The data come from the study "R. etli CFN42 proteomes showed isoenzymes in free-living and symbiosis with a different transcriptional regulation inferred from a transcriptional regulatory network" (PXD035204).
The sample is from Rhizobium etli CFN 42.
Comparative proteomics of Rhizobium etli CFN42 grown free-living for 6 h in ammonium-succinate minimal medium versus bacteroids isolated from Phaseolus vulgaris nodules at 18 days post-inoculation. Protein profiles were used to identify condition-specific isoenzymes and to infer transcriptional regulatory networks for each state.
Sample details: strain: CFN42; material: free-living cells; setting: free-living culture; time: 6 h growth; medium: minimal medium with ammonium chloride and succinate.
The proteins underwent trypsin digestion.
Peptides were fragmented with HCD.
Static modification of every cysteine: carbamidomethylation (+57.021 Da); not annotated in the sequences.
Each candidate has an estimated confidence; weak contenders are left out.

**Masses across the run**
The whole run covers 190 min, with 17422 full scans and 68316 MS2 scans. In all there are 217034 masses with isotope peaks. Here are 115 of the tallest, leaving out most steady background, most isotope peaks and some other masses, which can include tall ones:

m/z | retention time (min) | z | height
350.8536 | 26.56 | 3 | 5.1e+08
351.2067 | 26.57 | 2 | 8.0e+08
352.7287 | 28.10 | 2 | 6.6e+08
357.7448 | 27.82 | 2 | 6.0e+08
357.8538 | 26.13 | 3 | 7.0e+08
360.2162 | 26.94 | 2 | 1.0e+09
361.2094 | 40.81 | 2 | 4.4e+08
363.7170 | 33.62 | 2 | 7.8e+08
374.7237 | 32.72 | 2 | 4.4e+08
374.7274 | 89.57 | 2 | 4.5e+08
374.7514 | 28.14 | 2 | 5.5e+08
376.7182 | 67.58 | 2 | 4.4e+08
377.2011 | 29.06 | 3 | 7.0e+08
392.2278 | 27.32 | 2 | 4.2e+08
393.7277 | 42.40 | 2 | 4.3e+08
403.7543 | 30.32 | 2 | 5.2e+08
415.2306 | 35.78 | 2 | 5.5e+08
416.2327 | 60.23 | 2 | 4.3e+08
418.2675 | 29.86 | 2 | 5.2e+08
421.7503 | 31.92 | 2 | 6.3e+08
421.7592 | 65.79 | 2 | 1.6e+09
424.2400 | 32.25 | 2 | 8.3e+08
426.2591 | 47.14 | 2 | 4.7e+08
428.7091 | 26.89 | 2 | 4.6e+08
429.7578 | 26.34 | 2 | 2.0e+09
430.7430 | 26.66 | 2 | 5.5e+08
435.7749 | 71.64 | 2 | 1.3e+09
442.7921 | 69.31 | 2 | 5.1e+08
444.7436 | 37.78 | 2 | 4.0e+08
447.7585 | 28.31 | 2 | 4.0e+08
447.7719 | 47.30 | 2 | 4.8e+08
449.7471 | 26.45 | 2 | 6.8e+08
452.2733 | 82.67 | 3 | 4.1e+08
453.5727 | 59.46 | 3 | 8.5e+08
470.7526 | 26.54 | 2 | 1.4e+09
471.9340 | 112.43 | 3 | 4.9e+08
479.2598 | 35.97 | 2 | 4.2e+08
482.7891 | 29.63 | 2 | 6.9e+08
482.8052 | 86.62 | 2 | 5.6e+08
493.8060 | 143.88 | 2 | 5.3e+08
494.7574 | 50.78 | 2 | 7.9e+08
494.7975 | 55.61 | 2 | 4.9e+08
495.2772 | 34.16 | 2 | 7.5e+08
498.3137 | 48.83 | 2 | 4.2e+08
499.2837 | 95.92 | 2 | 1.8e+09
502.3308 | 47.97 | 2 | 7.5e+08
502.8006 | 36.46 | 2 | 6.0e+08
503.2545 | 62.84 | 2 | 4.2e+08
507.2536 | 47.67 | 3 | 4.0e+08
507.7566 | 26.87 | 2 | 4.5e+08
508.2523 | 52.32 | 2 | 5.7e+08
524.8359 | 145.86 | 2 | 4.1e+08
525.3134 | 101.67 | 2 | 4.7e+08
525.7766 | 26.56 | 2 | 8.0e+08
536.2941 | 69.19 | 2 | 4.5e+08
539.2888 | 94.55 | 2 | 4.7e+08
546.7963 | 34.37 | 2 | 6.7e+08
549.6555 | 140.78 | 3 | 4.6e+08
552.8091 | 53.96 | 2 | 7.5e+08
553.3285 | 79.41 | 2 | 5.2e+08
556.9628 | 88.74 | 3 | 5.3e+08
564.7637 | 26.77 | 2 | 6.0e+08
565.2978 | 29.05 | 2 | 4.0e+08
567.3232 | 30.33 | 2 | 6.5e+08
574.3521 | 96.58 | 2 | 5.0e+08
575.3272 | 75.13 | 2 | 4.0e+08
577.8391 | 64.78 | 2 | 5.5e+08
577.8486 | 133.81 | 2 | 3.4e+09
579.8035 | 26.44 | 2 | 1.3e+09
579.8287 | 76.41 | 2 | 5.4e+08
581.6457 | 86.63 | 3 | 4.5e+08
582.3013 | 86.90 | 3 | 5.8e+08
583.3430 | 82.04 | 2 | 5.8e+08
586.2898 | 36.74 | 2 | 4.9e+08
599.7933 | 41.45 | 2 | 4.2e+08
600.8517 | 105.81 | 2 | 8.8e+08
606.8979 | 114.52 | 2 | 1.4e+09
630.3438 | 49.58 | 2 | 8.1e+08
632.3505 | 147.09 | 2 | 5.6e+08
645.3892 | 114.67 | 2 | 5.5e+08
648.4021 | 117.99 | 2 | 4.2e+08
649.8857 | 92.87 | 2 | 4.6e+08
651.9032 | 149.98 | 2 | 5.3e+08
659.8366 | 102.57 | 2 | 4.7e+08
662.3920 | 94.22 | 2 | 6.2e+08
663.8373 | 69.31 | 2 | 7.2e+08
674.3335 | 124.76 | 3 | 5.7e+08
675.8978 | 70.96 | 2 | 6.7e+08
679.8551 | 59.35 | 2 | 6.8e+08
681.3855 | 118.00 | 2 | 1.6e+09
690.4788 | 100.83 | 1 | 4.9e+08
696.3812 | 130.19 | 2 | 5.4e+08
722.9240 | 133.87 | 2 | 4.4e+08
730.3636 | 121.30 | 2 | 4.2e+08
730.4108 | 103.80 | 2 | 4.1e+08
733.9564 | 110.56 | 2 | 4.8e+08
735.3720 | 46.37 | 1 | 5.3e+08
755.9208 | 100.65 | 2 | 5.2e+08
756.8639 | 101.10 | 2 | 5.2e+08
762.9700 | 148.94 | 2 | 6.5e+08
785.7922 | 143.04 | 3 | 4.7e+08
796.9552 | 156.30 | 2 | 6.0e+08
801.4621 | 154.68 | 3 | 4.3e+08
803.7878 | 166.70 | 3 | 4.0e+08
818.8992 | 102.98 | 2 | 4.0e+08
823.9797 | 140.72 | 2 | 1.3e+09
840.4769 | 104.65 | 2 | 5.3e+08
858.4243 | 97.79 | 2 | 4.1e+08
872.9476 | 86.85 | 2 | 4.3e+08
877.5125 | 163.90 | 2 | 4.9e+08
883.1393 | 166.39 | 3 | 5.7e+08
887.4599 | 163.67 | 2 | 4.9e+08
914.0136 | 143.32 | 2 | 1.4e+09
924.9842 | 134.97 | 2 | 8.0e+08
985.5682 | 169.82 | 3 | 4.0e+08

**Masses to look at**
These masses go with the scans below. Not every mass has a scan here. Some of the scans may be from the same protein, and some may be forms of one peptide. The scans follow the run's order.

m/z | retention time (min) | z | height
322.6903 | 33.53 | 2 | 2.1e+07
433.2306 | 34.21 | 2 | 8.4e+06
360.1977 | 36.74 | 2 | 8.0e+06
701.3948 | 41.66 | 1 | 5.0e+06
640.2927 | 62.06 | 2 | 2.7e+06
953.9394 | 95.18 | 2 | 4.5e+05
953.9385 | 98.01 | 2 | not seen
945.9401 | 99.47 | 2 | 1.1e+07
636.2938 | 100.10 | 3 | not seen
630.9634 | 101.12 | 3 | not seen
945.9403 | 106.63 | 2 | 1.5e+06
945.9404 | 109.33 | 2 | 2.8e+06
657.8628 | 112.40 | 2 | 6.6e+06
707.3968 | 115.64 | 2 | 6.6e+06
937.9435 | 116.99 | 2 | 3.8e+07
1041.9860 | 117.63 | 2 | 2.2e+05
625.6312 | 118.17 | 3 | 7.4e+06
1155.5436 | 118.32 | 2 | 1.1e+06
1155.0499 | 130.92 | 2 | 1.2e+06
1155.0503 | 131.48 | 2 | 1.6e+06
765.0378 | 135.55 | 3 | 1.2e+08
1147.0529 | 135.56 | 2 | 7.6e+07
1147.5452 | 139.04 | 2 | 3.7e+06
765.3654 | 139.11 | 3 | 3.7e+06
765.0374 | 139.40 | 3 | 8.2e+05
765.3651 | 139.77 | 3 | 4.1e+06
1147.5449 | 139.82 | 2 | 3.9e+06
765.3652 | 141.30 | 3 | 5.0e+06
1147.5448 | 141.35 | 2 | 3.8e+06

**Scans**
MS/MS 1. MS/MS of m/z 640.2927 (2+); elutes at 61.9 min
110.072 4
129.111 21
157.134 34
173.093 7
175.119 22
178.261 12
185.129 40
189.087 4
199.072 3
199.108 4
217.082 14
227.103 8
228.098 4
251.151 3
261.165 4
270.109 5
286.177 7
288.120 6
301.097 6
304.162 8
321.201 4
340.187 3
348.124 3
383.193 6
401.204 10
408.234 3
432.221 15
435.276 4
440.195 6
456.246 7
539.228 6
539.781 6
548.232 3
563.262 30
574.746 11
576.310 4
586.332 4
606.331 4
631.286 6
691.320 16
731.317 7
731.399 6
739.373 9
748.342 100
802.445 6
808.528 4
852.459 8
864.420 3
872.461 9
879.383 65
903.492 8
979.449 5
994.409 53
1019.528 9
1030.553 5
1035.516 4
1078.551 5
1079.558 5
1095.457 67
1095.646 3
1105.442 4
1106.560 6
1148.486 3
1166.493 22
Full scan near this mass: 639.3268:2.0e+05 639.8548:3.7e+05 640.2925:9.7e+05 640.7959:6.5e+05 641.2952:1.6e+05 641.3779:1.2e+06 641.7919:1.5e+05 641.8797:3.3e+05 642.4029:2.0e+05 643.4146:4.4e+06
Assignment: LATDMGQMQER
Confidence: 99%
From: ATP synthase subunit beta (atpD, Q2K3H0)
Peak annotations: {"y6": 748.342, "y9": 1095.457, "y7": 879.383, "y8": 994.409, "b2": 185.129, "a2": 157.134, "y4": 563.262, "y1": 175.119, "y10": 1166.493, "y5": 691.320, "y3": 432.221, "int. TD": 217.082, "y10-18^2": 574.746, "b4": 401.204, "y2": 304.162, "y6-17": 731.317, "b3": 286.177, "int. AT": 173.093, "y7^2": 440.195, "y9-18^2": 539.228, "b4-18": 383.193, "prec-18^2": 631.286, "int. ATD": 288.120, "int. ATD-18": 270.109, "int. TD-28": 189.087, "y9^2": 548.232, "y10-18": 1148.486, "int. TD-18": 199.072, "int. TDM": 348.124}

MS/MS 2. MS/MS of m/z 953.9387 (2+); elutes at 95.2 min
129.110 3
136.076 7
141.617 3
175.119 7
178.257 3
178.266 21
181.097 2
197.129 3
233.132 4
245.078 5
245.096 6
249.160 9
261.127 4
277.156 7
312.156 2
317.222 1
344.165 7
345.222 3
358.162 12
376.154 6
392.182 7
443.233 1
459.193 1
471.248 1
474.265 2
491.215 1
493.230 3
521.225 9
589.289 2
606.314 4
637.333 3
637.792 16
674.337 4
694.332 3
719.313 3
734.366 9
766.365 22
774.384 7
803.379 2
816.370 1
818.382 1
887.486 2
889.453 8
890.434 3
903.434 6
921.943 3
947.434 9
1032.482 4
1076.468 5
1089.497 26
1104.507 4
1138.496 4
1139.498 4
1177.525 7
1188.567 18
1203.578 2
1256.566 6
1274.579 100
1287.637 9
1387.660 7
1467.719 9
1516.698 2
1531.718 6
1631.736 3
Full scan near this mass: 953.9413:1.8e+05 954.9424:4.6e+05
Assignment: M(ox)LDPM(ox)VVGEEHYEVAR
Confidence: 99%
From: ATP synthase subunit beta (atpD, Q2K3H0)
Peak annotations: {"y9": 1089.497, "y13^2": 766.365, "y10": 1188.567, "y13-64^2": 734.366, "y11": 1287.637, "y13-64": 1467.719, "y1": 175.119, "int. YEV": 392.182, "int. PM(ox)V": 344.165, "imm(Y)": 136.076, "y6": 774.384, "y7": 903.434, "y13": 1531.718, "b3": 376.154, "a2": 233.132, "b2": 261.127, "y8": 1032.482, "y3": 345.222, "prec-64^2": 921.943, "b6": 719.313, "b2-64": 197.129, "y5": 637.333, "y4": 474.265, "b3-64": 312.156, "b7": 818.382, "int. PM(ox)VV": 443.233, "int. DPM(ox)V": 459.193}

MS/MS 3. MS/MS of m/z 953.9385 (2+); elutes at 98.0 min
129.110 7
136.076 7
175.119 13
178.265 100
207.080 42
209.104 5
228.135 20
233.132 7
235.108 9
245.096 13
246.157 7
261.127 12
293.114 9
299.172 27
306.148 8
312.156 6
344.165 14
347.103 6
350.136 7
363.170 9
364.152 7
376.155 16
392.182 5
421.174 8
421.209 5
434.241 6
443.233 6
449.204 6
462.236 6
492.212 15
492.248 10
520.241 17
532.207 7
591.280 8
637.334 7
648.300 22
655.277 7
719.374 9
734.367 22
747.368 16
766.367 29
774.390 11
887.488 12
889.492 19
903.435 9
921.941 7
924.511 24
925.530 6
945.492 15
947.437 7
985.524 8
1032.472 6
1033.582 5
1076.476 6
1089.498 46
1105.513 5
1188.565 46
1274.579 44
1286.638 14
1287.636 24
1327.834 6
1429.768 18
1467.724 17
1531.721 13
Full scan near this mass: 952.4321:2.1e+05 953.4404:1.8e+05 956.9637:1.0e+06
Same precursor as scan 2, but 3 min later. Recurring here: that scan's y6, y7, y8, y9, y10, y11, y13 and y13^2.
Assignment: M(ox)LDPM(ox)VVGEEHYEVAR
Confidence: 99%
From: ATP synthase subunit beta (atpD, Q2K3H0)
Peak annotations: {"y10": 1188.565, "y9": 1089.498, "y13^2": 766.367, "y11": 1287.636, "y13-64^2": 734.367, "y13-64": 1467.724, "b3": 376.155, "int. PM(ox)V": 344.165, "y1": 175.119, "y13": 1531.721, "b2": 261.127, "y6": 774.390, "y7": 903.435, "prec-64^2": 921.941, "imm(Y)": 136.076, "a2": 233.132, "y2": 246.157, "y5": 637.334, "int. PM(ox)VV": 443.233, "y8": 1032.472, "b3-64": 312.156, "int. YEV": 392.182}

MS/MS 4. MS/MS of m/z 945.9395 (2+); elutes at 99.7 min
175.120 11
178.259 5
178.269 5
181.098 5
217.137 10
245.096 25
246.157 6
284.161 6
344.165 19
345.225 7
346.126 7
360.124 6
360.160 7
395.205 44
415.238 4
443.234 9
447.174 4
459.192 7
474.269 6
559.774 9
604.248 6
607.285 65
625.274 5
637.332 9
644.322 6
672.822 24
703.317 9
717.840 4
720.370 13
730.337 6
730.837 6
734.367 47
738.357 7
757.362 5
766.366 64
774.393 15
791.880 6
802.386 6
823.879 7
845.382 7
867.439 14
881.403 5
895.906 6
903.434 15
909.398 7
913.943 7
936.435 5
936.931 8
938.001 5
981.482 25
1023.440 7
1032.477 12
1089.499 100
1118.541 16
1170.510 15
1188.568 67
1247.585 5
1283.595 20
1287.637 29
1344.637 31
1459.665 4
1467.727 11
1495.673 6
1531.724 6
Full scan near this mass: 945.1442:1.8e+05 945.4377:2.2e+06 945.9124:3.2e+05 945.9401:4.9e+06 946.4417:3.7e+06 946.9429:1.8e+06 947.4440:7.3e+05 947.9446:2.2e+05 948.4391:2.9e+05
Relative to scan 3, the neutral mass is about 16.00 Da lighter. Recurring here: that scan's y6, y7, y8, y9, y10, y11, y13 and y13^2. Shifted by that mass: scan 3's b3 to 360.160.
Assignment: MLDPM(ox)VVGEEHYEVAR
Confidence: 99%
From: ATP synthase subunit beta (atpD, Q2K3H0)
Peak annotations: {"y9": 1089.499, "y10": 1188.568, "y13^2": 766.366, "y13-64^2": 734.367, "y11": 1287.637, "int. PM(ox)": 245.096, "int. PM(ox)V": 344.165, "y7": 903.434, "y6": 774.393, "y8": 1032.477, "y1": 175.120, "y13-64": 1467.727, "a2": 217.137, "y5": 637.332, "b6": 703.317, "int. PM(ox)VV": 443.234, "prec-18^2": 936.931, "y14^2": 823.879, "int. DPM(ox)V": 459.192, "b3": 360.160, "y3": 345.225, "prec-64^2": 913.943, "y13": 1531.724, "y14-64^2": 791.880, "y4": 474.269, "b5": 604.248, "b7": 802.386, "y11^2": 644.322, "int. DPM(ox)": 360.124, "y2": 246.157, "y6-17": 757.362, "y12^2": 717.840}
Probable co-eluting peptide: VTTEDPEHNFIPDYGR [z=2] - y3 395.205, y5 607.285, y6 720.370, y7 867.439, b8 909.398, y8 981.482, b9 1023.440, y9 1118.541, b10 1170.510, y10 1247.585, b11 1283.595, y11 1344.637, y12 1459.665, b13 1495.673

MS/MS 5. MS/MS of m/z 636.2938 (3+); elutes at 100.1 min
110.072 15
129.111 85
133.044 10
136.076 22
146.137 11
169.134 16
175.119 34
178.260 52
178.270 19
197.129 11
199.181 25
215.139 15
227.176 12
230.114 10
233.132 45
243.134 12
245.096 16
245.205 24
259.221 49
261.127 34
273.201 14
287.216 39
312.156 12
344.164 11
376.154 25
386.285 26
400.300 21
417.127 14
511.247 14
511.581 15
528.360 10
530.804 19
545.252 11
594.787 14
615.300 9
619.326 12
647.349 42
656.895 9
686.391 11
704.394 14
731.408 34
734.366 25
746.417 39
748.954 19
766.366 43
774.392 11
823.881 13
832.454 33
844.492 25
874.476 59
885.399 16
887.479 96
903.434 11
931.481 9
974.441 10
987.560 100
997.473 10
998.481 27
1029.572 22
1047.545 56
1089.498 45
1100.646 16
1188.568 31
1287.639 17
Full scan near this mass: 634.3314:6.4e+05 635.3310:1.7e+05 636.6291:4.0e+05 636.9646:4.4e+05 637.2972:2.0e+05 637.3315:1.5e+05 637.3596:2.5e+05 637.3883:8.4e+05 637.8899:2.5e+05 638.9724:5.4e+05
Same neutral mass as scan 3, in a different charge state, but 2 min later. Shared peaks include that scan's b3, y1, y6, y7, y9, y10, y11 and y13^2.
Assignment: M(ox)LDPM(ox)VVGEEHYEVAR
Confidence: 99%
From: ATP synthase subunit beta (atpD, Q2K3H0)
Peak annotations: {"y9": 1089.498, "a2": 233.132, "y13^2": 766.366, "y1": 175.119, "b2": 261.127, "y10": 1188.568, "b3": 376.154, "y13-64^2": 734.366, "imm(Y)": 136.076, "y11": 1287.639, "imm(H)": 110.072, "y13^3 13C": 511.581, "y10^2": 594.787, "y13^3": 511.247, "y14^2": 823.881, "y5-18": 619.326, "b3-64": 312.156, "y9^2": 545.252, "b2-64": 197.129, "y6": 774.392, "y7": 903.434, "int. PM(ox)V": 344.164}

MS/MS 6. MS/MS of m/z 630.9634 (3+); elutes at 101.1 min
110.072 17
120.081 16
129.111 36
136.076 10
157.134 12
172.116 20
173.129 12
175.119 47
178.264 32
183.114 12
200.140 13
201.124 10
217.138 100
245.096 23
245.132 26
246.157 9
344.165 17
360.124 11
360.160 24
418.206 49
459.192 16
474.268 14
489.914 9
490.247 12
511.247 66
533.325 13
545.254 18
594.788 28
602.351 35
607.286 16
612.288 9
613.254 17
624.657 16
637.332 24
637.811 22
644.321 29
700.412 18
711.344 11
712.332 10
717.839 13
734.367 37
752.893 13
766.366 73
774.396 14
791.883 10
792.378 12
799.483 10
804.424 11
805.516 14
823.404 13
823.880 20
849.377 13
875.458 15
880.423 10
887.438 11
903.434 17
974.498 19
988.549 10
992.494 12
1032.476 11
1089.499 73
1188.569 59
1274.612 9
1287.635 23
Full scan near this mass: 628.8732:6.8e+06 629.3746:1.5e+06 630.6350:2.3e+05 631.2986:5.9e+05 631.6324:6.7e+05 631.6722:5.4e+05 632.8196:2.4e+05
The same neutral mass as scan 4, at another charge. The peaks in common include that scan's y8, y9, y10, y11, y11^2, y12^2, y13^2 and y14^2.
Assignment: MLDPM(ox)VVGEEHYEVAR
Confidence: 99%
From: ATP synthase subunit beta (atpD, Q2K3H0)
Peak annotations: {"a2": 217.138, "y13^2": 766.366, "y9": 1089.499, "y13^3": 511.247, "y10": 1188.569, "y1": 175.119, "y13-64^2": 734.367, "y11^2": 644.321, "y10^2": 594.788, "b2": 245.132, "y5": 637.332, "b3": 360.160, "int. PM(ox)": 245.096, "y11": 1287.635, "y14^2": 823.880, "y9^2": 545.254, "imm(H)": 110.072, "int. PM(ox)V": 344.165, "y7": 903.434, "int. DPM(ox)V": 459.192, "y6": 774.396, "y4": 474.268, "y12^2": 717.839, "y14-64^2 13C": 792.378, "int. DPM(ox)": 360.124, "y8": 1032.476, "y15^2": 880.423, "imm(Y)": 136.076, "y14-64^2": 791.883, "y2": 246.157}

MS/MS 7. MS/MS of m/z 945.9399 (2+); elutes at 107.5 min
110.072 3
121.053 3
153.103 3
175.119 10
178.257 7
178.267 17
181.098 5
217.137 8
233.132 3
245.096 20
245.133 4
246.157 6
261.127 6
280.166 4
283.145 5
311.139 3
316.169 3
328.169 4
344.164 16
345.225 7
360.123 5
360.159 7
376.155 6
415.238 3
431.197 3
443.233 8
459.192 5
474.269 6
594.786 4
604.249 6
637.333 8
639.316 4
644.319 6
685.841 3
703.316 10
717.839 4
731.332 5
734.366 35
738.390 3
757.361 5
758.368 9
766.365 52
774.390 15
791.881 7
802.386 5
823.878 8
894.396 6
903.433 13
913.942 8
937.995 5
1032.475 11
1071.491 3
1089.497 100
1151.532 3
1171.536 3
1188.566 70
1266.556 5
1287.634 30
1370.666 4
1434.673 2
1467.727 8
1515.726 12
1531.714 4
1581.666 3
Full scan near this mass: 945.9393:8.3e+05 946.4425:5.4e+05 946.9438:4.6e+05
The same precursor as scan 4, but 8 min later. The peaks in common include that scan's y9, y10, y11, y11^2, y12^2, y13, y13^2 and y14^2.
Assignment: MLDPM(ox)VVGEEHYEVAR
Confidence: 99%
From: ATP synthase subunit beta (atpD, Q2K3H0)
Peak annotations: {"y9": 1089.497, "y10": 1188.566, "y13^2": 766.365, "y13-64^2": 734.366, "y11": 1287.634, "int. PM(ox)": 245.096, "int. PM(ox)V": 344.164, "y6": 774.390, "y7": 903.433, "y8": 1032.475, "y1": 175.119, "b6": 703.316, "y13-64": 1467.727, "a2": 217.137, "int. PM(ox)VV": 443.233, "y14^2": 823.878, "y5": 637.333, "prec-64^2": 913.942, "y14-64^2": 791.881, "y3": 345.225, "b3": 360.159, "y11^2": 644.319, "y2": 246.157, "b5": 604.249, "y4": 474.269, "int. DPM(ox)V": 459.192, "b7": 802.386, "int. DPM(ox)": 360.123, "y6-17": 757.361, "y12^2": 717.839, "y13": 1531.714, "y12-64": 1370.666, "b6-64": 639.316, "b2": 245.133, "y10^2": 594.786, "y12-64^2": 685.841, "y9-18": 1071.491, "b7-64": 738.390, "y10-17": 1171.536, "imm(H)": 110.072, "y12": 1434.673}

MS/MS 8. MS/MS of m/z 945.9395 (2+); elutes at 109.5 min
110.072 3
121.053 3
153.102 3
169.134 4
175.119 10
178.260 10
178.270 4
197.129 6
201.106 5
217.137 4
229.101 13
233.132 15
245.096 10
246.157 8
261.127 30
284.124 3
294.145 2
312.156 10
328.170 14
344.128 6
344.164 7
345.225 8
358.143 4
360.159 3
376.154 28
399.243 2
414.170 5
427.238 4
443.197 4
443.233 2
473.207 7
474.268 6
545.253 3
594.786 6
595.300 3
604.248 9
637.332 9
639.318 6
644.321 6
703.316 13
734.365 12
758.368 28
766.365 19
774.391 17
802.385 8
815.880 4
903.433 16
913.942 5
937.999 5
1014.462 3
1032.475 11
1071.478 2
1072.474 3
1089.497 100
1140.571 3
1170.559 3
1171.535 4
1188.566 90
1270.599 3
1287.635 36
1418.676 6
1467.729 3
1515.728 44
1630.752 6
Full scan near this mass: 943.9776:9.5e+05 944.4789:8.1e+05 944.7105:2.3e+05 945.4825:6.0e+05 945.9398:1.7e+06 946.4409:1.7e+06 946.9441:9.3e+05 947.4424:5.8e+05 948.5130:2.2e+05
Same precursor as scan 4, but 10 min later. A modification may sit on another residue here, which would move the fragments between the two sites. Recurring here: scan 4's y5, y6, y7, y8, y9, y10, y11 and y11^2.
Assignment: M(ox)LDPMVVGEEHYEVAR
Confidence: 99%
From: ATP synthase subunit beta (atpD, Q2K3H0)
Peak annotations: {"y9": 1089.497, "y10": 1188.566, "y13": 1515.728, "y11": 1287.635, "b2": 261.127, "y13^2": 758.368, "b3": 376.154, "y6": 774.391, "y7": 903.433, "a2": 233.132, "int. PMV": 328.170, "b6": 703.316, "int. PM": 229.101, "y8": 1032.475, "y1": 175.119, "b3-64": 312.156, "y5": 637.332, "b5": 604.248, "y3": 345.225, "y2": 246.157, "b7": 802.385, "b4": 473.207, "y14": 1630.752, "y4": 474.268, "int. DPM": 344.128, "b2-64": 197.129, "y10^2": 594.786, "y12": 1418.676, "b6-64": 639.318, "y11^2": 644.321, "int. PM-28": 201.106, "prec-64^2": 913.942, "y14^2": 815.880, "int. DPMV": 443.197, "int. PMVV": 427.238, "b3-18": 358.143, "y10-17": 1171.535, "y11-17": 1270.599, "y9^2": 545.253, "y9-17": 1072.474, "imm(H)": 110.072, "y10-18": 1170.559, "y8-18": 1014.462, "y9-18": 1071.478}

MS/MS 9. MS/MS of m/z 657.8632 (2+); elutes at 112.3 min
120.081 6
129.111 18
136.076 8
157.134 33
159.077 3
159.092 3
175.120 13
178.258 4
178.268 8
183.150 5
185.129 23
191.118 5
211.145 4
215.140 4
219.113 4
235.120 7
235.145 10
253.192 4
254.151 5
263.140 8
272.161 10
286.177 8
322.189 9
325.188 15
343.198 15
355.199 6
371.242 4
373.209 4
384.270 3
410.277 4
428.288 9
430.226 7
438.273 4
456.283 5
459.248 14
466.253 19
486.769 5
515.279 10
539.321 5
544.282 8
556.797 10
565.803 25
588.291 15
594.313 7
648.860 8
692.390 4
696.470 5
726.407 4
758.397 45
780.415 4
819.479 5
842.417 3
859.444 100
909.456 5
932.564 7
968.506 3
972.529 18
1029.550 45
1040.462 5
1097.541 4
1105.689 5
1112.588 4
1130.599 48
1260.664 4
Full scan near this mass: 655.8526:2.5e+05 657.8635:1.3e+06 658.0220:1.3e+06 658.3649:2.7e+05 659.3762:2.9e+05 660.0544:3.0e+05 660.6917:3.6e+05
Assignment: ALTGLTVAEHFR
Confidence: 99%
From: ATP synthase subunit beta (atpD, Q2K3H0)
Peak annotations: {"y7": 859.444, "y10": 1130.599, "y9": 1029.550, "y6": 758.397, "a2": 157.134, "y10^2": 565.803, "b2": 185.129, "y8": 972.529, "y4": 588.291, "b4-18": 325.188, "b4": 343.198, "y3": 459.248, "y1": 175.120, "int. LTG": 272.161, "y10-18^2": 556.797, "y9^2": 515.279, "a5": 428.288, "y2": 322.189, "prec-18^2": 648.860, "b3": 286.177, "y7^2": 430.226, "imm(F)": 120.081, "int. LTG-18": 254.151, "y8^2": 486.769, "b5": 456.283, "b6-18": 539.321, "b5-18": 438.273, "int. TGLT": 373.209, "int. LT": 215.140, "y10-18": 1112.588, "y7-17": 842.417, "int. TG": 159.077}

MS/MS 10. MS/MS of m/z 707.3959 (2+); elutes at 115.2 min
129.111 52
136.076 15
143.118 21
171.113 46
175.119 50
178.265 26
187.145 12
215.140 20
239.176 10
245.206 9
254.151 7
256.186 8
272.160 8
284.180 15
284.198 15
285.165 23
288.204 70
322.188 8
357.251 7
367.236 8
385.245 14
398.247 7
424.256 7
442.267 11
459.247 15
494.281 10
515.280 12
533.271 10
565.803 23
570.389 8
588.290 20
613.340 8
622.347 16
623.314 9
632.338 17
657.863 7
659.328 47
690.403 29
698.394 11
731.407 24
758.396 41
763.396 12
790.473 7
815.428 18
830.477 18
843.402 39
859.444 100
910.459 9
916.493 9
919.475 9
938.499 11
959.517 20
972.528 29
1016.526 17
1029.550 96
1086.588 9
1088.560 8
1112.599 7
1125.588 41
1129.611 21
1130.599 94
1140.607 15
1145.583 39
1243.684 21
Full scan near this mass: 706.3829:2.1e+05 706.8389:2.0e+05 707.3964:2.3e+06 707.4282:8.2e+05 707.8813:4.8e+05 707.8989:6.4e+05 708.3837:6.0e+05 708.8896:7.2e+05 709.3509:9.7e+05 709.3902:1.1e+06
Against scan 9, this peptide measures about 99.07 Da heavier. Shared peaks include that scan's y4, y6, y7, y8, y9, y9^2, y10 and y10^2. Shifted by that mass: that scan's b2 to 284.198 (b3 here), b3 to 385.245 (b4 here), b4 to 442.267 (b5 here).
Assignment: VALTGLTVAEHFR
Confidence: 99%
From: ATP synthase subunit beta (atpD, Q2K3H0)
Peak annotations: {"y7": 859.444, "y9": 1029.550, "y10": 1130.599, "y1": 175.119, "y5": 659.328, "b2": 171.113, "y6": 758.396, "y8": 972.528, "y10^2": 565.803, "a2": 143.118, "y11": 1243.684, "int. LT": 215.140, "y4": 588.290, "y11^2": 622.347, "b3": 284.198, "y3": 459.247, "b4": 385.245, "y9^2": 515.280, "int. LT-28": 187.145, "prec-18^2": 698.394, "b5": 442.267, "b4-18": 367.236, "y2": 322.188, "y11-18^2": 613.340, "int. LTG": 272.160, "y12^2": 657.863, "int. LTG-18": 254.151, "a4": 357.251, "b5-18": 424.256}

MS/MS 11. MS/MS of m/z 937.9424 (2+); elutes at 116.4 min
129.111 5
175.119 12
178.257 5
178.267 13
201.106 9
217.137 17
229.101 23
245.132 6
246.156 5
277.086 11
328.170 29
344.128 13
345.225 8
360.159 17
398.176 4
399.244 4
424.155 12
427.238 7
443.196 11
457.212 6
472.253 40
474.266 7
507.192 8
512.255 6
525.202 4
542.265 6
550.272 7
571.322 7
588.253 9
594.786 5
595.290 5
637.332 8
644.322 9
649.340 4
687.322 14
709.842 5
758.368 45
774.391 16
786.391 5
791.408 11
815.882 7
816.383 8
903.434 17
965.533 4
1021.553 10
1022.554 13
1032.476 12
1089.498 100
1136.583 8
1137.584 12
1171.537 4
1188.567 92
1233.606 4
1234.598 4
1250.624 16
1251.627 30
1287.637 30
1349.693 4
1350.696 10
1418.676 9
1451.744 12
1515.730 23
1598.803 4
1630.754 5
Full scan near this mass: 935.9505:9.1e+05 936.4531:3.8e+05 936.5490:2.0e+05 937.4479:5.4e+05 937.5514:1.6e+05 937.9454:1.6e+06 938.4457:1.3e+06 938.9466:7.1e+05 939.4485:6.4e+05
Relative to scan 4, the neutral mass is about 15.99 Da lighter. Shared peaks include that scan's y5, y6, y7, y8, y9, y10, y11 and y11^2. Shifted by that mass, divided by the ion's charge: scan 4's b5 to 588.253, b6 to 687.322, b7 to 786.391, y12^2 to 709.842, y13 to 1515.730.
Assignment: MLDPMVVGEEHYEVAR
Confidence: 99%
From: ATP synthase subunit beta (atpD, Q2K3H0)
Peak annotations: {"y9": 1089.498, "y10": 1188.567, "y13^2": 758.368, "y11": 1287.637, "int. PMV": 328.170, "y13": 1515.730, "int. PM": 229.101, "a2": 217.137, "b3": 360.159, "y7": 903.434, "y6": 774.391, "b6": 687.322, "int. DPM": 344.128, "y8": 1032.476, "y1": 175.119, "int. DPMV": 443.196, "y11^2": 644.322, "b5": 588.253, "y12": 1418.676, "int. PM-28": 201.106, "y5": 637.332, "y3": 345.225, "y14^2 13C": 816.383, "int. PMVV": 427.238, "y4": 474.266, "y14^2": 815.882, "b2": 245.132, "b4": 457.212, "y10^2 13C": 595.290, "y12^2": 709.842, "y14": 1630.754, "b7": 786.391, "y10^2": 594.786, "y2": 246.156, "y10-17": 1171.537}

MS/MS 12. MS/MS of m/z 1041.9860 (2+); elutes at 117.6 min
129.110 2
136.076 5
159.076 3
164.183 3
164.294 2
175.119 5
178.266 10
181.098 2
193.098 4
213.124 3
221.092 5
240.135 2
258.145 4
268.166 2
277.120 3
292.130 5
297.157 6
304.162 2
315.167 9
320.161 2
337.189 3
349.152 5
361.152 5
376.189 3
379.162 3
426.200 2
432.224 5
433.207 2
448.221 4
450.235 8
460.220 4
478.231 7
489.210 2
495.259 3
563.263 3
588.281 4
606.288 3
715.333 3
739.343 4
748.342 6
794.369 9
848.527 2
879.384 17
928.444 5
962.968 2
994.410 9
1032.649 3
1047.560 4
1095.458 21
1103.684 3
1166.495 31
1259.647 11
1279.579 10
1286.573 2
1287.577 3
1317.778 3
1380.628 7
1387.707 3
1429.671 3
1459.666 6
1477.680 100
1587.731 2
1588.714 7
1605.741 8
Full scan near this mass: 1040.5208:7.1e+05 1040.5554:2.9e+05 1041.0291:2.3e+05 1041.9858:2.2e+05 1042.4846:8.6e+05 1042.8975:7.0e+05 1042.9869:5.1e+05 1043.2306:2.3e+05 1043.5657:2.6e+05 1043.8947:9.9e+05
Relative to scan 1, the neutral mass is about 803.39 Da heavier. The peaks in common include scan 1's y2, y3, y4, y6, y7, y8, y9 and y10.
Assignment: SAVGYQPTLATDMGQMQER
Confidence: 99%
From: ATP synthase subunit beta (atpD, Q2K3H0)
Peak annotations: {"y13": 1477.680, "y10": 1166.495, "y9": 1095.458, "y7": 879.384, "y11": 1279.579, "y8": 994.410, "y14-18^2": 794.369, "b4": 315.167, "y14": 1605.741, "a5": 450.235, "y12": 1380.628, "y14-17": 1588.714, "b5": 478.231, "y6": 748.342, "y13-18": 1459.666, "b4-18": 297.157, "imm(Y)": 136.076, "int. YQ": 292.130, "y1": 175.119, "int. GYQ": 349.152, "y3": 432.224, "int. GY": 221.092, "b3": 258.145, "b5-18": 460.220, "int. GY-28": 193.098, "int. VGYQ": 448.221, "b6-18": 588.281, "y13^2": 739.343, "b6": 606.288, "y4": 563.263, "b2": 159.076, "b3-18": 240.135, "int. VGY": 320.161, "y2": 304.162, "y14-18": 1587.731}

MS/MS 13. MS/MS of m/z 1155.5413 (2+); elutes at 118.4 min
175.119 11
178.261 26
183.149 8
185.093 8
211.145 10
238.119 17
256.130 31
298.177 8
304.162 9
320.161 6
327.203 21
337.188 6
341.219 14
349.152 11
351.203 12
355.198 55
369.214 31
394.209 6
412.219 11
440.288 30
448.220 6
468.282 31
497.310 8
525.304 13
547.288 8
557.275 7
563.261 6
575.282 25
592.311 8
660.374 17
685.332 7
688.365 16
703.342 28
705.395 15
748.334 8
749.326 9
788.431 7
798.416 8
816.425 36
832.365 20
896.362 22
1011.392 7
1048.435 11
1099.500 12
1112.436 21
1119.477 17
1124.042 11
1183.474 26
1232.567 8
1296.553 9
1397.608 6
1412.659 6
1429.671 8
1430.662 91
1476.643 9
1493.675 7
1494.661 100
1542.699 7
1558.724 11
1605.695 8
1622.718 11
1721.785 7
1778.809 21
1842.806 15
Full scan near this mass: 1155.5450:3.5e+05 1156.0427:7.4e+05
Against scan 12, the neutral mass is about 227.11 Da heavier. Shared peaks include that scan's y1, y2 and y4.
Assignment: IPSAVGYQPTLATDM(ox)GQ(deam)MQER
Confidence: 90%
From: ATP synthase subunit beta (atpD, Q2K3H0)
Peak annotations: {"y13": 1494.661, "y13-64": 1430.662, "int. PSAV": 355.198, "b8": 816.425, "int. PSA": 256.130, "b4": 369.214, "b5": 468.282, "a5": 440.288, "y10": 1183.474, "int. PSAVGY": 575.282, "y7": 896.362, "y16-64": 1778.809, "y9": 1112.436, "y7-64": 832.365, "a7": 660.374, "y10-64": 1119.477, "int. PSA-18": 238.119, "b7": 688.365, "y16": 1842.806, "a4": 341.219, "b6": 525.304, "b4-18": 351.203, "y9-64": 1048.435, "y14-64": 1558.724, "int. PSAVG": 412.219, "int. GYQ": 349.152, "y1": 175.119, "y14": 1622.718, "b2": 211.145, "y11": 1296.553, "y13-18": 1476.643, "y2": 304.162, "y6": 749.326, "b3": 298.177, "y11-64": 1232.567, "a2": 183.149, "y14-17": 1605.695, "int. PS": 185.093, "a6": 497.310, "b8-18": 798.416, "y15-64": 1721.785, "y8": 1011.392, "a8": 788.431, "int. VGYQ": 448.220, "y4": 563.261, "y12": 1397.608, "int. VGY": 320.161}

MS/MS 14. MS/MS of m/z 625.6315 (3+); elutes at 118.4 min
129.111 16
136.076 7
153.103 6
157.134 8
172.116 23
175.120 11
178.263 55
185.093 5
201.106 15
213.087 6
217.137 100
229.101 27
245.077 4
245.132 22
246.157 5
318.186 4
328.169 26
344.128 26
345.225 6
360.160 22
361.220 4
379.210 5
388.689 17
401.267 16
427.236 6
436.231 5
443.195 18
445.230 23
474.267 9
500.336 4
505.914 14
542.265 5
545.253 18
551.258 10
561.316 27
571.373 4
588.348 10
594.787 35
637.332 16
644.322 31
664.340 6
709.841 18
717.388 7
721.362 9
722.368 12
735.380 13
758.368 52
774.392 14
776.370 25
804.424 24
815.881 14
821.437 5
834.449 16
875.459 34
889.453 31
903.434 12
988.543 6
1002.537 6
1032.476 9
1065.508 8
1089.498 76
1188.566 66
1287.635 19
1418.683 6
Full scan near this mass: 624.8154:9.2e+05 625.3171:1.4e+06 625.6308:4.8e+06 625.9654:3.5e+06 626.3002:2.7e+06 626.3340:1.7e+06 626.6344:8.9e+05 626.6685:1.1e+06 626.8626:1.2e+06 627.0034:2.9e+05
The same neutral mass as scan 11, in a different charge state, but 2 min later. Shared peaks include scan 11's y10, y10^2, y11, y11^2, y12, y12^2, y13^2 and y14^2.
Assignment: MLDPMVVGEEHYEVAR
Confidence: 99%
From: ATP synthase subunit beta (atpD, Q2K3H0)
Peak annotations: {"a2": 217.137, "y9": 1089.498, "y10": 1188.566, "y13^2": 758.368, "y10^2": 594.787, "y11^2": 644.322, "int. PM": 229.101, "int. DPM": 344.128, "int. PMV": 328.169, "b2": 245.132, "b3": 360.160, "y11": 1287.635, "y12^2": 709.841, "int. DPMV": 443.195, "y9^2": 545.253, "y5": 637.332, "int. PM-28": 201.106, "y14^2": 815.881, "y6": 774.392, "y13^3": 505.914, "y7": 903.434, "y1": 175.120, "y8": 1032.476, "y4": 474.267, "imm(Y)": 136.076, "int. DP": 213.087, "y3": 345.225, "int. PMVV": 427.236, "y12": 1418.683, "int. DP-28": 185.093, "y2": 246.157}

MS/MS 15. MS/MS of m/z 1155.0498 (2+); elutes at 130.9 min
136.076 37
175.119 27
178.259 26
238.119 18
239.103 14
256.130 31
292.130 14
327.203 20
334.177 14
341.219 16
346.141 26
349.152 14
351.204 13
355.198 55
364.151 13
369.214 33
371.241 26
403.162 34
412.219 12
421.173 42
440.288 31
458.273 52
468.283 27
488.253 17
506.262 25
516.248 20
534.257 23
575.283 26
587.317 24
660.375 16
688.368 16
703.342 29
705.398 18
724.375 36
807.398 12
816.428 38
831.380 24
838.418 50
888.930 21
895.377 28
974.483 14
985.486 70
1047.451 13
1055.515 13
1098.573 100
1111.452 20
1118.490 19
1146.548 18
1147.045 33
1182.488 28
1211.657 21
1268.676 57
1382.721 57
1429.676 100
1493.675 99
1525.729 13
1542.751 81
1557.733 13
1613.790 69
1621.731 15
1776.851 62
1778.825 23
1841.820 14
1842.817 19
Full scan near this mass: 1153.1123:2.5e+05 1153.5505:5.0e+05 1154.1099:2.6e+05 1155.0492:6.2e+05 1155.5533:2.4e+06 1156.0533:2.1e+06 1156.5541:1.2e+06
Against scan 13, this peptide measures about 0.98 Da lighter. Shared peaks include scan 13's b4, b5, b7, b8 and y1. Moved by the same mass: scan 13's y7 to 895.377, y9 to 1111.452, y10 to 1182.488, y13 to 1493.675, y14 to 1621.731.
Assignment: IPSAVGYQPTLATDM(ox)GQMQER
Confidence: 50%
Runners-up: IPSAVGYQPTLATDMGQM(ox)QER [40%]
From: ATP synthase subunit beta (atpD, Q2K3H0)
Peak annotations (top candidate): {"y13-64": 1429.676, "y13": 1493.675, "int. PSAV": 355.198, "b8": 816.428, "imm(Y)": 136.076, "b4": 369.214, "prec-17^2 13C": 1147.045, "int. PSA": 256.130, "a5": 440.288, "y10": 1182.488, "y7": 895.377, "y1": 175.119, "b5": 468.283, "int. PSAVGY": 575.283, "y7-64": 831.380, "y9": 1111.452, "y10-64": 1118.490, "y16 13C": 1842.817, "prec-17^2": 1146.548, "int. PSA-18": 238.119, "a7": 660.375, "a4": 341.219, "b7": 688.368, "y14": 1621.731, "int. GYQ": 349.152, "y16": 1841.820, "y14-64": 1557.733, "b4-18": 351.204, "y9-64": 1047.451, "int. PSAVG": 412.219}

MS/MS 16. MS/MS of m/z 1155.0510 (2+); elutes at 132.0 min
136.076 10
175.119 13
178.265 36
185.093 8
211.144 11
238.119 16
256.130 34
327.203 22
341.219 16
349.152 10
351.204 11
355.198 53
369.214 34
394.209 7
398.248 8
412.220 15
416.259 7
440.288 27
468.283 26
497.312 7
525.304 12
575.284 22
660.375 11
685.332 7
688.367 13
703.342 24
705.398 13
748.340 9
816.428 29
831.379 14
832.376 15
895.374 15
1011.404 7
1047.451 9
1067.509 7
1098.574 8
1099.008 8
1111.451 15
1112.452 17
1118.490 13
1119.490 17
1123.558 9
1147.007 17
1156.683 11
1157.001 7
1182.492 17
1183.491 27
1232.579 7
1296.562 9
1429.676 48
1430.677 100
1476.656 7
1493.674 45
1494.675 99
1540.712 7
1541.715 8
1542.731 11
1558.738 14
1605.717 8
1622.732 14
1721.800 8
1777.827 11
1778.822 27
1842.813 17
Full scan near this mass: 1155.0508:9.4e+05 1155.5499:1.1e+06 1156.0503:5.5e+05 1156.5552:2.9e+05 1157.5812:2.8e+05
Against scan 13, this peptide measures about 0.98 Da lighter. Shared peaks include scan 13's b2, b4, b5, b6, b7, b8 and y1. Shifted by that mass: that scan's y6 to 748.340, y7 to 895.374, y9 to 1111.451, y10 to 1182.492, y13 to 1493.674.
Assignment: IPSAVGYQPTLATDM(ox)GQMQER
Confidence: 95%
From: ATP synthase subunit beta (atpD, Q2K3H0)
Peak annotations: {"int. PSAV": 355.198, "y13-64": 1429.676, "y13": 1493.674, "b4": 369.214, "int. PSA": 256.130, "b8": 816.428, "a5": 440.288, "b5": 468.283, "int. PSAVGY": 575.284, "y9 13C": 1112.452, "y10": 1182.492, "y10-64 13C": 1119.490, "int. PSA-18": 238.119, "a4": 341.219, "y9": 1111.451, "y7": 895.374, "int. PSAVG": 412.220, "y7-64": 831.379, "y10-64": 1118.490, "b7": 688.367, "y1": 175.119, "b6": 525.304, "a7": 660.375, "b2": 211.144, "b4-18": 351.204, "y16-64": 1777.827, "imm(Y)": 136.076, "int. GYQ": 349.152, "y9-64": 1047.451, "y6": 748.340, "a6": 497.312, "y13-17": 1476.656}

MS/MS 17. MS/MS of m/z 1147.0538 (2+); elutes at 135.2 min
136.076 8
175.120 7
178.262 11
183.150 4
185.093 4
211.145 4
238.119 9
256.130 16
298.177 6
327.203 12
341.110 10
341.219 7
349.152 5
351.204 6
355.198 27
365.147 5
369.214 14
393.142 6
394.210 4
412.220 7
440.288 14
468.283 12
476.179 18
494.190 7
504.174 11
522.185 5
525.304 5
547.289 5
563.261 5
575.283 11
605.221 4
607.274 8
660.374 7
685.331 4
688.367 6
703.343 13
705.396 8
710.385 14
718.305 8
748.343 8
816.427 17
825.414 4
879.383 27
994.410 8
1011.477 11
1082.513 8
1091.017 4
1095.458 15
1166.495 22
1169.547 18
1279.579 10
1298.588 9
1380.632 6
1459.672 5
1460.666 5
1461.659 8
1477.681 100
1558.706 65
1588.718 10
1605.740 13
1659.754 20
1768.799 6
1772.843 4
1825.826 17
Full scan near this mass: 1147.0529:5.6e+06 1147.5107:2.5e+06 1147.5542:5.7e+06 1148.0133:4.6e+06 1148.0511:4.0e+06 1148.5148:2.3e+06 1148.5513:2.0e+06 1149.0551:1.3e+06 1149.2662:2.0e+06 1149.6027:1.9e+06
Relative to scan 16, the neutral mass is about 15.99 Da lighter. Recurring here: scan 16's b2, b4, b5, b6, b7, b8, y1 and y6. Moved by the same mass: that scan's y7 to 879.383, y9 to 1095.458, y10 to 1166.495, y13 to 1477.681.
Assignment: IPSAVGYQPTLATDMGQMQER
Confidence: 99%
From: ATP synthase subunit beta (atpD, Q2K3H0)
Peak annotations: {"y13": 1477.681, "int. PSAV": 355.198, "y7": 879.383, "y10": 1166.495, "b8": 816.427, "y16": 1825.826, "int. PSA": 256.130, "y9": 1095.458, "b4": 369.214, "a5": 440.288, "y14": 1605.740, "b5": 468.283, "int. PSAVGY": 575.283, "y14-17": 1588.718, "y11": 1279.579, "int. PSA-18": 238.119, "imm(Y)": 136.076, "y6": 748.343, "y13-17 13C": 1461.659, "y8": 994.410, "a7": 660.374, "a4": 341.219, "int. PSAVG": 412.220, "y1": 175.120, "y15": 1768.799, "y12": 1380.632, "b3": 298.177, "b7": 688.367, "b4-18": 351.204, "b6": 525.304, "int. GYQ": 349.152, "y4": 563.261, "y13-17": 1460.666, "y13-18": 1459.672, "a2": 183.150, "b2": 211.145, "int. PS": 185.093}

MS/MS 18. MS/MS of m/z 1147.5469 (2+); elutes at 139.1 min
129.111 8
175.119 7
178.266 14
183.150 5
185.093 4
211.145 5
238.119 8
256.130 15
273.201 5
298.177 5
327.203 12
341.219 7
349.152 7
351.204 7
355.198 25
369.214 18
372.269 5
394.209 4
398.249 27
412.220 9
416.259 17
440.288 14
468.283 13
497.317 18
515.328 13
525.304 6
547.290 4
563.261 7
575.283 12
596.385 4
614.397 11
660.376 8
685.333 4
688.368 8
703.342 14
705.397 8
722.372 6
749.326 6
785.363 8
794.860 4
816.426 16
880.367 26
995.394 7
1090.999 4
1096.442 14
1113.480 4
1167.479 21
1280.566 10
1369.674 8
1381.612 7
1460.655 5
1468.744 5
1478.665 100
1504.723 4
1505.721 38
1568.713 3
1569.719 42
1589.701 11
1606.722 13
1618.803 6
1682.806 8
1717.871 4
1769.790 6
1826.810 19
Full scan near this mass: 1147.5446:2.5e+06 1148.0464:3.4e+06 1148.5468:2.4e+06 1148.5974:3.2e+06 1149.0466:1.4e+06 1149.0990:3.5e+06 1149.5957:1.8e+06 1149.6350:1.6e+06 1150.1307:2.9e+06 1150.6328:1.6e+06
Relative to scan 17, the neutral mass is about 0.99 Da heavier. The peaks in common include scan 17's b3, b4, b5, b6, b7, b8, y1 and y4. Shifted by that mass: scan 17's y6 to 749.326, y7 to 880.367, y8 to 995.394, y9 to 1096.442, y10 to 1167.479.
Assignment: IPSAVGYQPTLATDMGQ(deam)MQER
Confidence: 95%
From: ATP synthase subunit beta (atpD, Q2K3H0)
Peak annotations: {"y13": 1478.665, "y7": 880.367, "int. PSAV": 355.198, "y10": 1167.479, "y16": 1826.810, "b4": 369.214, "b8": 816.426, "int. PSA": 256.130, "y9": 1096.442, "a5": 440.288, "b5": 468.283, "y14": 1606.722, "int. PSAVGY": 575.283, "y14-17": 1589.701, "y11": 1280.566, "int. PSAVG": 412.220, "int. PSA-18": 238.119, "b7": 688.368, "a7": 660.376, "y8": 995.394, "a4": 341.219, "y12": 1381.612, "int. GYQ": 349.152, "y4": 563.261, "y1": 175.119, "b4-18": 351.204, "b6": 525.304, "y15": 1769.790, "y6": 749.326, "y13-18": 1460.655, "b2": 211.145, "a2": 183.150, "b3": 298.177, "y14-18^2": 794.860, "y20^2": 1090.999, "int. PS": 185.093}

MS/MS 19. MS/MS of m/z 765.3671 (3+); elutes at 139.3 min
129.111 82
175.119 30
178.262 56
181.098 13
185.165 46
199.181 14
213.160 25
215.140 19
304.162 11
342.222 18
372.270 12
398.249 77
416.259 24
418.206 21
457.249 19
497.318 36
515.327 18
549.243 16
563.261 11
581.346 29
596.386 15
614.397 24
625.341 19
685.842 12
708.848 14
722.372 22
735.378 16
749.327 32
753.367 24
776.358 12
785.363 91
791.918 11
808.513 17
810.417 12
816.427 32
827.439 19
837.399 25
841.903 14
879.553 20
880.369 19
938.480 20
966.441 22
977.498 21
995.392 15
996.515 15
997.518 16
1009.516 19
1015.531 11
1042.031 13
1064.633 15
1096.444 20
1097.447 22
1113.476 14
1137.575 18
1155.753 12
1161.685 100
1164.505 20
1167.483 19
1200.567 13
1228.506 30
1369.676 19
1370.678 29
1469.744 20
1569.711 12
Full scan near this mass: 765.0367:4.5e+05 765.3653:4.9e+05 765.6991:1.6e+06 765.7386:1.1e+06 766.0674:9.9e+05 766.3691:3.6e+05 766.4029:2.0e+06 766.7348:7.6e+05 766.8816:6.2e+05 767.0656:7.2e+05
The same neutral mass as scan 18, at another charge and at about the same time. The peaks in common include that scan's b8, y1, y4, y6, y7, y8, y9 and y10.
Assignment: IPSAVGYQPTLATDMGQ(deam)MQER
Confidence: 85%
From: ATP synthase subunit beta (atpD, Q2K3H0)
Peak annotations: {"y6": 749.327, "b8": 816.427, "y1": 175.119, "y9 13C": 1097.447, "y9": 1096.444, "y10": 1167.483, "y7": 880.369, "b10-18 13C": 997.518, "y8": 995.392, "b10-18": 996.515, "y4": 563.261, "y2": 304.162}

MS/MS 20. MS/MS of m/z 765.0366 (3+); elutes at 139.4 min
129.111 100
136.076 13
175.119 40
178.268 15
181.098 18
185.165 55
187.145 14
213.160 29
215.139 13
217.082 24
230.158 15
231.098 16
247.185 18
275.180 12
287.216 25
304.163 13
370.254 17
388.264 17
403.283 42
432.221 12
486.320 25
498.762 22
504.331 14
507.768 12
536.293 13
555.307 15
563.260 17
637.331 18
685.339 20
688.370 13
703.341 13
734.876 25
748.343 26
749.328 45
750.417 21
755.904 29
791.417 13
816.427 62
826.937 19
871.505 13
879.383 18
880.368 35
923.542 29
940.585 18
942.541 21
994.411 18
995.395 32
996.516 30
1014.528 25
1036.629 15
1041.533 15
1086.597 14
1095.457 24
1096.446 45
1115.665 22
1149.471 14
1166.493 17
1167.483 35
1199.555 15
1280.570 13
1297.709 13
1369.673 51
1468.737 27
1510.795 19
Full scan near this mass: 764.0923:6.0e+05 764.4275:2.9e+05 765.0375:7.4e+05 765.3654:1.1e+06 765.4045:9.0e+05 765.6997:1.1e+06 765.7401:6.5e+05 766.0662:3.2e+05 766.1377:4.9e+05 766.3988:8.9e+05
The same neutral mass as scan 17, in a different charge state, but 4 min later. Recurring here: scan 17's b8, y1, y4, y6, y7, y8, y9 and y10.
Assignment: IPSAVGYQPTLATDMGQMQER
Confidence: 99%
From: ATP synthase subunit beta (atpD, Q2K3H0)
Peak annotations: {"b8": 816.427, "y1": 175.119, "b10-18": 996.516, "y6": 748.343, "b10": 1014.528, "y9": 1095.457, "y7": 879.383, "y8": 994.411, "y10": 1166.493, "y4": 563.260, "y10-17": 1149.471, "imm(Y)": 136.076, "y2": 304.163, "b7": 688.370, "y3": 432.221}

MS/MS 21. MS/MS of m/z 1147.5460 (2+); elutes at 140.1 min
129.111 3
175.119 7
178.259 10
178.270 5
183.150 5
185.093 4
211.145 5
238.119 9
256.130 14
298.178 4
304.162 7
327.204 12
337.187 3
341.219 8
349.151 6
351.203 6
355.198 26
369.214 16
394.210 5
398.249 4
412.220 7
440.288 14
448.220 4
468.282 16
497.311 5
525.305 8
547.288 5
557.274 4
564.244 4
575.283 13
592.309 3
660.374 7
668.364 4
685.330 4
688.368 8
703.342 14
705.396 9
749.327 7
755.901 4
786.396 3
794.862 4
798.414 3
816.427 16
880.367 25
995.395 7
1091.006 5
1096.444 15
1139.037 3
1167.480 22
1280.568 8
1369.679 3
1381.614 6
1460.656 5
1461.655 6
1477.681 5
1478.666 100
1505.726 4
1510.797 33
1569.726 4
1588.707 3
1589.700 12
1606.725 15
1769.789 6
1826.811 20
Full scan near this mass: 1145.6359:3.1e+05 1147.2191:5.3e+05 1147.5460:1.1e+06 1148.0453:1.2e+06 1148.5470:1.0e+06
The same precursor as scan 18. A modification may sit on another residue here, which would move the fragments between the two sites. Shared peaks include that scan's y10, y11, y12, y13, y14, y15, y16 and y20^2.
Assignment: IPSAVGYQPTLATDMGQMQ(deam)ER
Confidence: 90%
From: ATP synthase subunit beta (atpD, Q2K3H0)
Peak annotations: {"y13": 1478.666, "int. PSAV": 355.198, "y7": 880.367, "y10": 1167.480, "y16": 1826.811, "b5": 468.282, "b8": 816.427, "b4": 369.214, "y14": 1606.725, "y9": 1096.444, "int. PSA": 256.130, "a5": 440.288, "int. PSAVGY": 575.283, "y14-17": 1589.700, "int. PSA-18": 238.119, "b7": 688.368, "y11": 1280.568, "b6": 525.305, "a4": 341.219, "y2": 304.162, "y8": 995.395, "y1": 175.119, "a7": 660.374, "int. PSAVG": 412.220, "y6": 749.327, "y12": 1381.614, "y15": 1769.789, "int. GYQ": 349.151, "b4-18": 351.203, "y13-18 13C": 1461.655, "b2": 211.145, "a2": 183.150, "y13-18": 1460.656, "a6": 497.311, "y20^2": 1091.006, "int. VGYQ": 448.220, "b3": 298.178, "int. PS": 185.093, "y4": 564.244, "y14-18^2": 794.862, "prec-17^2": 1139.037, "y14-18": 1588.707, "b8-18": 798.414}

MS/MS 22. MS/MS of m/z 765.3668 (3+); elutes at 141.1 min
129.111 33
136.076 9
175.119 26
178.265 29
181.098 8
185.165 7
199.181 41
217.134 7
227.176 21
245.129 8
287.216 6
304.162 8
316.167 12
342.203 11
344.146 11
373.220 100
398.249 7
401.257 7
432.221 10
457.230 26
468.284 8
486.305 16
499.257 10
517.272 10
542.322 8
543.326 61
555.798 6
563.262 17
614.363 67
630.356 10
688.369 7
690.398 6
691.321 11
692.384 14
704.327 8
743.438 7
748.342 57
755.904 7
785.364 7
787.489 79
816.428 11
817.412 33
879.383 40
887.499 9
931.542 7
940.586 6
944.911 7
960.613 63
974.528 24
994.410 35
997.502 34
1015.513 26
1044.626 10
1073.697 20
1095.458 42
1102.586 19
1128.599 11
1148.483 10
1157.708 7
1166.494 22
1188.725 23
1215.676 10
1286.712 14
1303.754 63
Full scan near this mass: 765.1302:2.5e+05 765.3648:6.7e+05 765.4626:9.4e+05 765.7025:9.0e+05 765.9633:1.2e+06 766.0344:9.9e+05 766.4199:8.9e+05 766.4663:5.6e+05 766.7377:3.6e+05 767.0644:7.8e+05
Same neutral mass as scan 18, in a different charge state, but 2 min later. A modification may sit on another residue here, which would move the fragments between the two sites. The peaks in common include that scan's b5, b7, y1 and y4.
Assignment: IPSAVGYQ(deam)PTLATDMGQMQER
Confidence: 95%
From: ATP synthase subunit beta (atpD, Q2K3H0)
Peak annotations: {"y6": 748.342, "y9": 1095.458, "y7": 879.383, "y8": 994.410, "b10-18": 997.502, "b8": 817.412, "b10": 1015.513, "y1": 175.119, "y10": 1166.494, "y4": 563.262, "y5": 691.321, "b11": 1128.599, "y10-18": 1148.483, "y3": 432.221, "imm(Y)": 136.076, "b5": 468.284, "y2": 304.162, "b7": 688.369}

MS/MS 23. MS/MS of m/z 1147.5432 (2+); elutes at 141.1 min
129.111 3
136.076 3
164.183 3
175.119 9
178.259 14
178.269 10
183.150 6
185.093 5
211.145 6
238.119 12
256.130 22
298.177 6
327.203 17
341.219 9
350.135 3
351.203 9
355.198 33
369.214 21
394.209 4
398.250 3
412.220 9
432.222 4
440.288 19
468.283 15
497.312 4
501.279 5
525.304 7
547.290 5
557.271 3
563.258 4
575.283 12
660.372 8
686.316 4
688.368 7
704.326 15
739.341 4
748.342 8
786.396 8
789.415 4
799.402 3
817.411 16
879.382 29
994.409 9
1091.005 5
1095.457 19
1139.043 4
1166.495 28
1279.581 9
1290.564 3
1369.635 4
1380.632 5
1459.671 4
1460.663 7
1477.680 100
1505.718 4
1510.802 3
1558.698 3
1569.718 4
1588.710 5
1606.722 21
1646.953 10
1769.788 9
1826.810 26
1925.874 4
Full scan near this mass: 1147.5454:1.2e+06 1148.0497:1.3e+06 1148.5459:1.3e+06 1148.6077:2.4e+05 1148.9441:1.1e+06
The same precursor as scan 21. A modification may sit on another residue here, which would move the fragments between the two sites. The peaks in common include scan 21's b5, b6, b7, y1, y14, y15, y16 and y20^2.
Assignment: IPSAVGYQ(deam)PTLATDMGQMQER
Confidence: 99%
From: ATP synthase subunit beta (atpD, Q2K3H0)
Peak annotations: {"y13": 1477.680, "int. PSAV": 355.198, "y7": 879.382, "y10": 1166.495, "y16": 1826.810, "int. PSA": 256.130, "y14": 1606.722, "b4": 369.214, "y9": 1095.457, "a5": 440.288, "b8": 817.411, "b5": 468.283, "int. PSAVGY": 575.283, "int. PSA-18": 238.119, "y8": 994.409, "y11": 1279.581, "a4": 341.219, "int. PSAVG": 412.220, "y1": 175.119, "y15": 1769.788, "b4-18": 351.203, "y6": 748.342, "a7": 660.372, "b6": 525.304, "b7": 688.368, "y13-17": 1460.663, "b3": 298.177, "a2": 183.150, "b2": 211.145, "y12": 1380.632, "y14-18": 1588.710, "int. PS": 185.093, "y20^2": 1091.005, "y17": 1925.874, "y13-18": 1459.671, "y13^2": 739.341, "y4": 563.258, "a6": 497.312, "a8": 789.415, "y3": 432.222, "imm(Y)": 136.076, "b8-18": 799.402, "int. GYQ(deam)": 350.135}

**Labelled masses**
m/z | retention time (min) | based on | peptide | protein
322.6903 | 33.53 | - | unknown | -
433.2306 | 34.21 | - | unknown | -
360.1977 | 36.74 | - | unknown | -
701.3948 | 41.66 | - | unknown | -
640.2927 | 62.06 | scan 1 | LATDMGQMQER | atpD
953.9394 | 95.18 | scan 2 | M(ox)LDPM(ox)VVGEEHYEVAR | atpD
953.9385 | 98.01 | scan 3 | M(ox)LDPM(ox)VVGEEHYEVAR | atpD
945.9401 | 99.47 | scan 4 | MLDPM(ox)VVGEEHYEVAR | atpD
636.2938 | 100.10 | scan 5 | M(ox)LDPM(ox)VVGEEHYEVAR | atpD
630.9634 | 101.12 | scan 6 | MLDPM(ox)VVGEEHYEVAR | atpD
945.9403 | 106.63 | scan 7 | MLDPM(ox)VVGEEHYEVAR | atpD
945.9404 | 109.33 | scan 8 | M(ox)LDPMVVGEEHYEVAR | atpD
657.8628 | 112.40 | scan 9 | ALTGLTVAEHFR | atpD
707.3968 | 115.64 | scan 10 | VALTGLTVAEHFR | atpD
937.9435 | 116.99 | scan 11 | MLDPMVVGEEHYEVAR | atpD
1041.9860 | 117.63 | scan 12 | SAVGYQPTLATDMGQMQER | atpD
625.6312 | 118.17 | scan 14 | MLDPMVVGEEHYEVAR | atpD
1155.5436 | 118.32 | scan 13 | IPSAVGYQPTLATDM(ox)GQ(deam)MQER | atpD
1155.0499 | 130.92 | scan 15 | IPSAVGYQPTLATDM(ox)GQMQER (site uncertain) | atpD
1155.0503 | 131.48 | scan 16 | IPSAVGYQPTLATDM(ox)GQMQER | atpD
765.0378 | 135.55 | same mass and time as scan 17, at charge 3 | IPSAVGYQPTLATDMGQMQER | atpD
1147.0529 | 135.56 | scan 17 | IPSAVGYQPTLATDMGQMQER | atpD
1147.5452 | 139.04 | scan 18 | IPSAVGYQPTLATDMGQ(deam)MQER | atpD
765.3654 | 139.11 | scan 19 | IPSAVGYQPTLATDMGQ(deam)MQER | atpD
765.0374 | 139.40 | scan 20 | IPSAVGYQPTLATDMGQMQER | atpD
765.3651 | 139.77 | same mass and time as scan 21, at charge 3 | IPSAVGYQPTLATDMGQMQ(deam)ER | atpD
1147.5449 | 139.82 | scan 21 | IPSAVGYQPTLATDMGQMQ(deam)ER | atpD
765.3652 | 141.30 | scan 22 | IPSAVGYQ(deam)PTLATDMGQMQER | atpD
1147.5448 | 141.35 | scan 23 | IPSAVGYQ(deam)PTLATDMGQMQER | atpD

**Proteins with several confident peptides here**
- Scans 1, 2, 3, 4, 5, 6, 7, 8, 9, 10, 11, 12, 13, 14, 15, 16, 17, 18, 19, 20, 21, 22 and 23: 6 peptides of ATP synthase subunit beta (atpD, Q2K3H0). These scans cover residues 232-244, 274-294 and 356-371 of its 475 residues.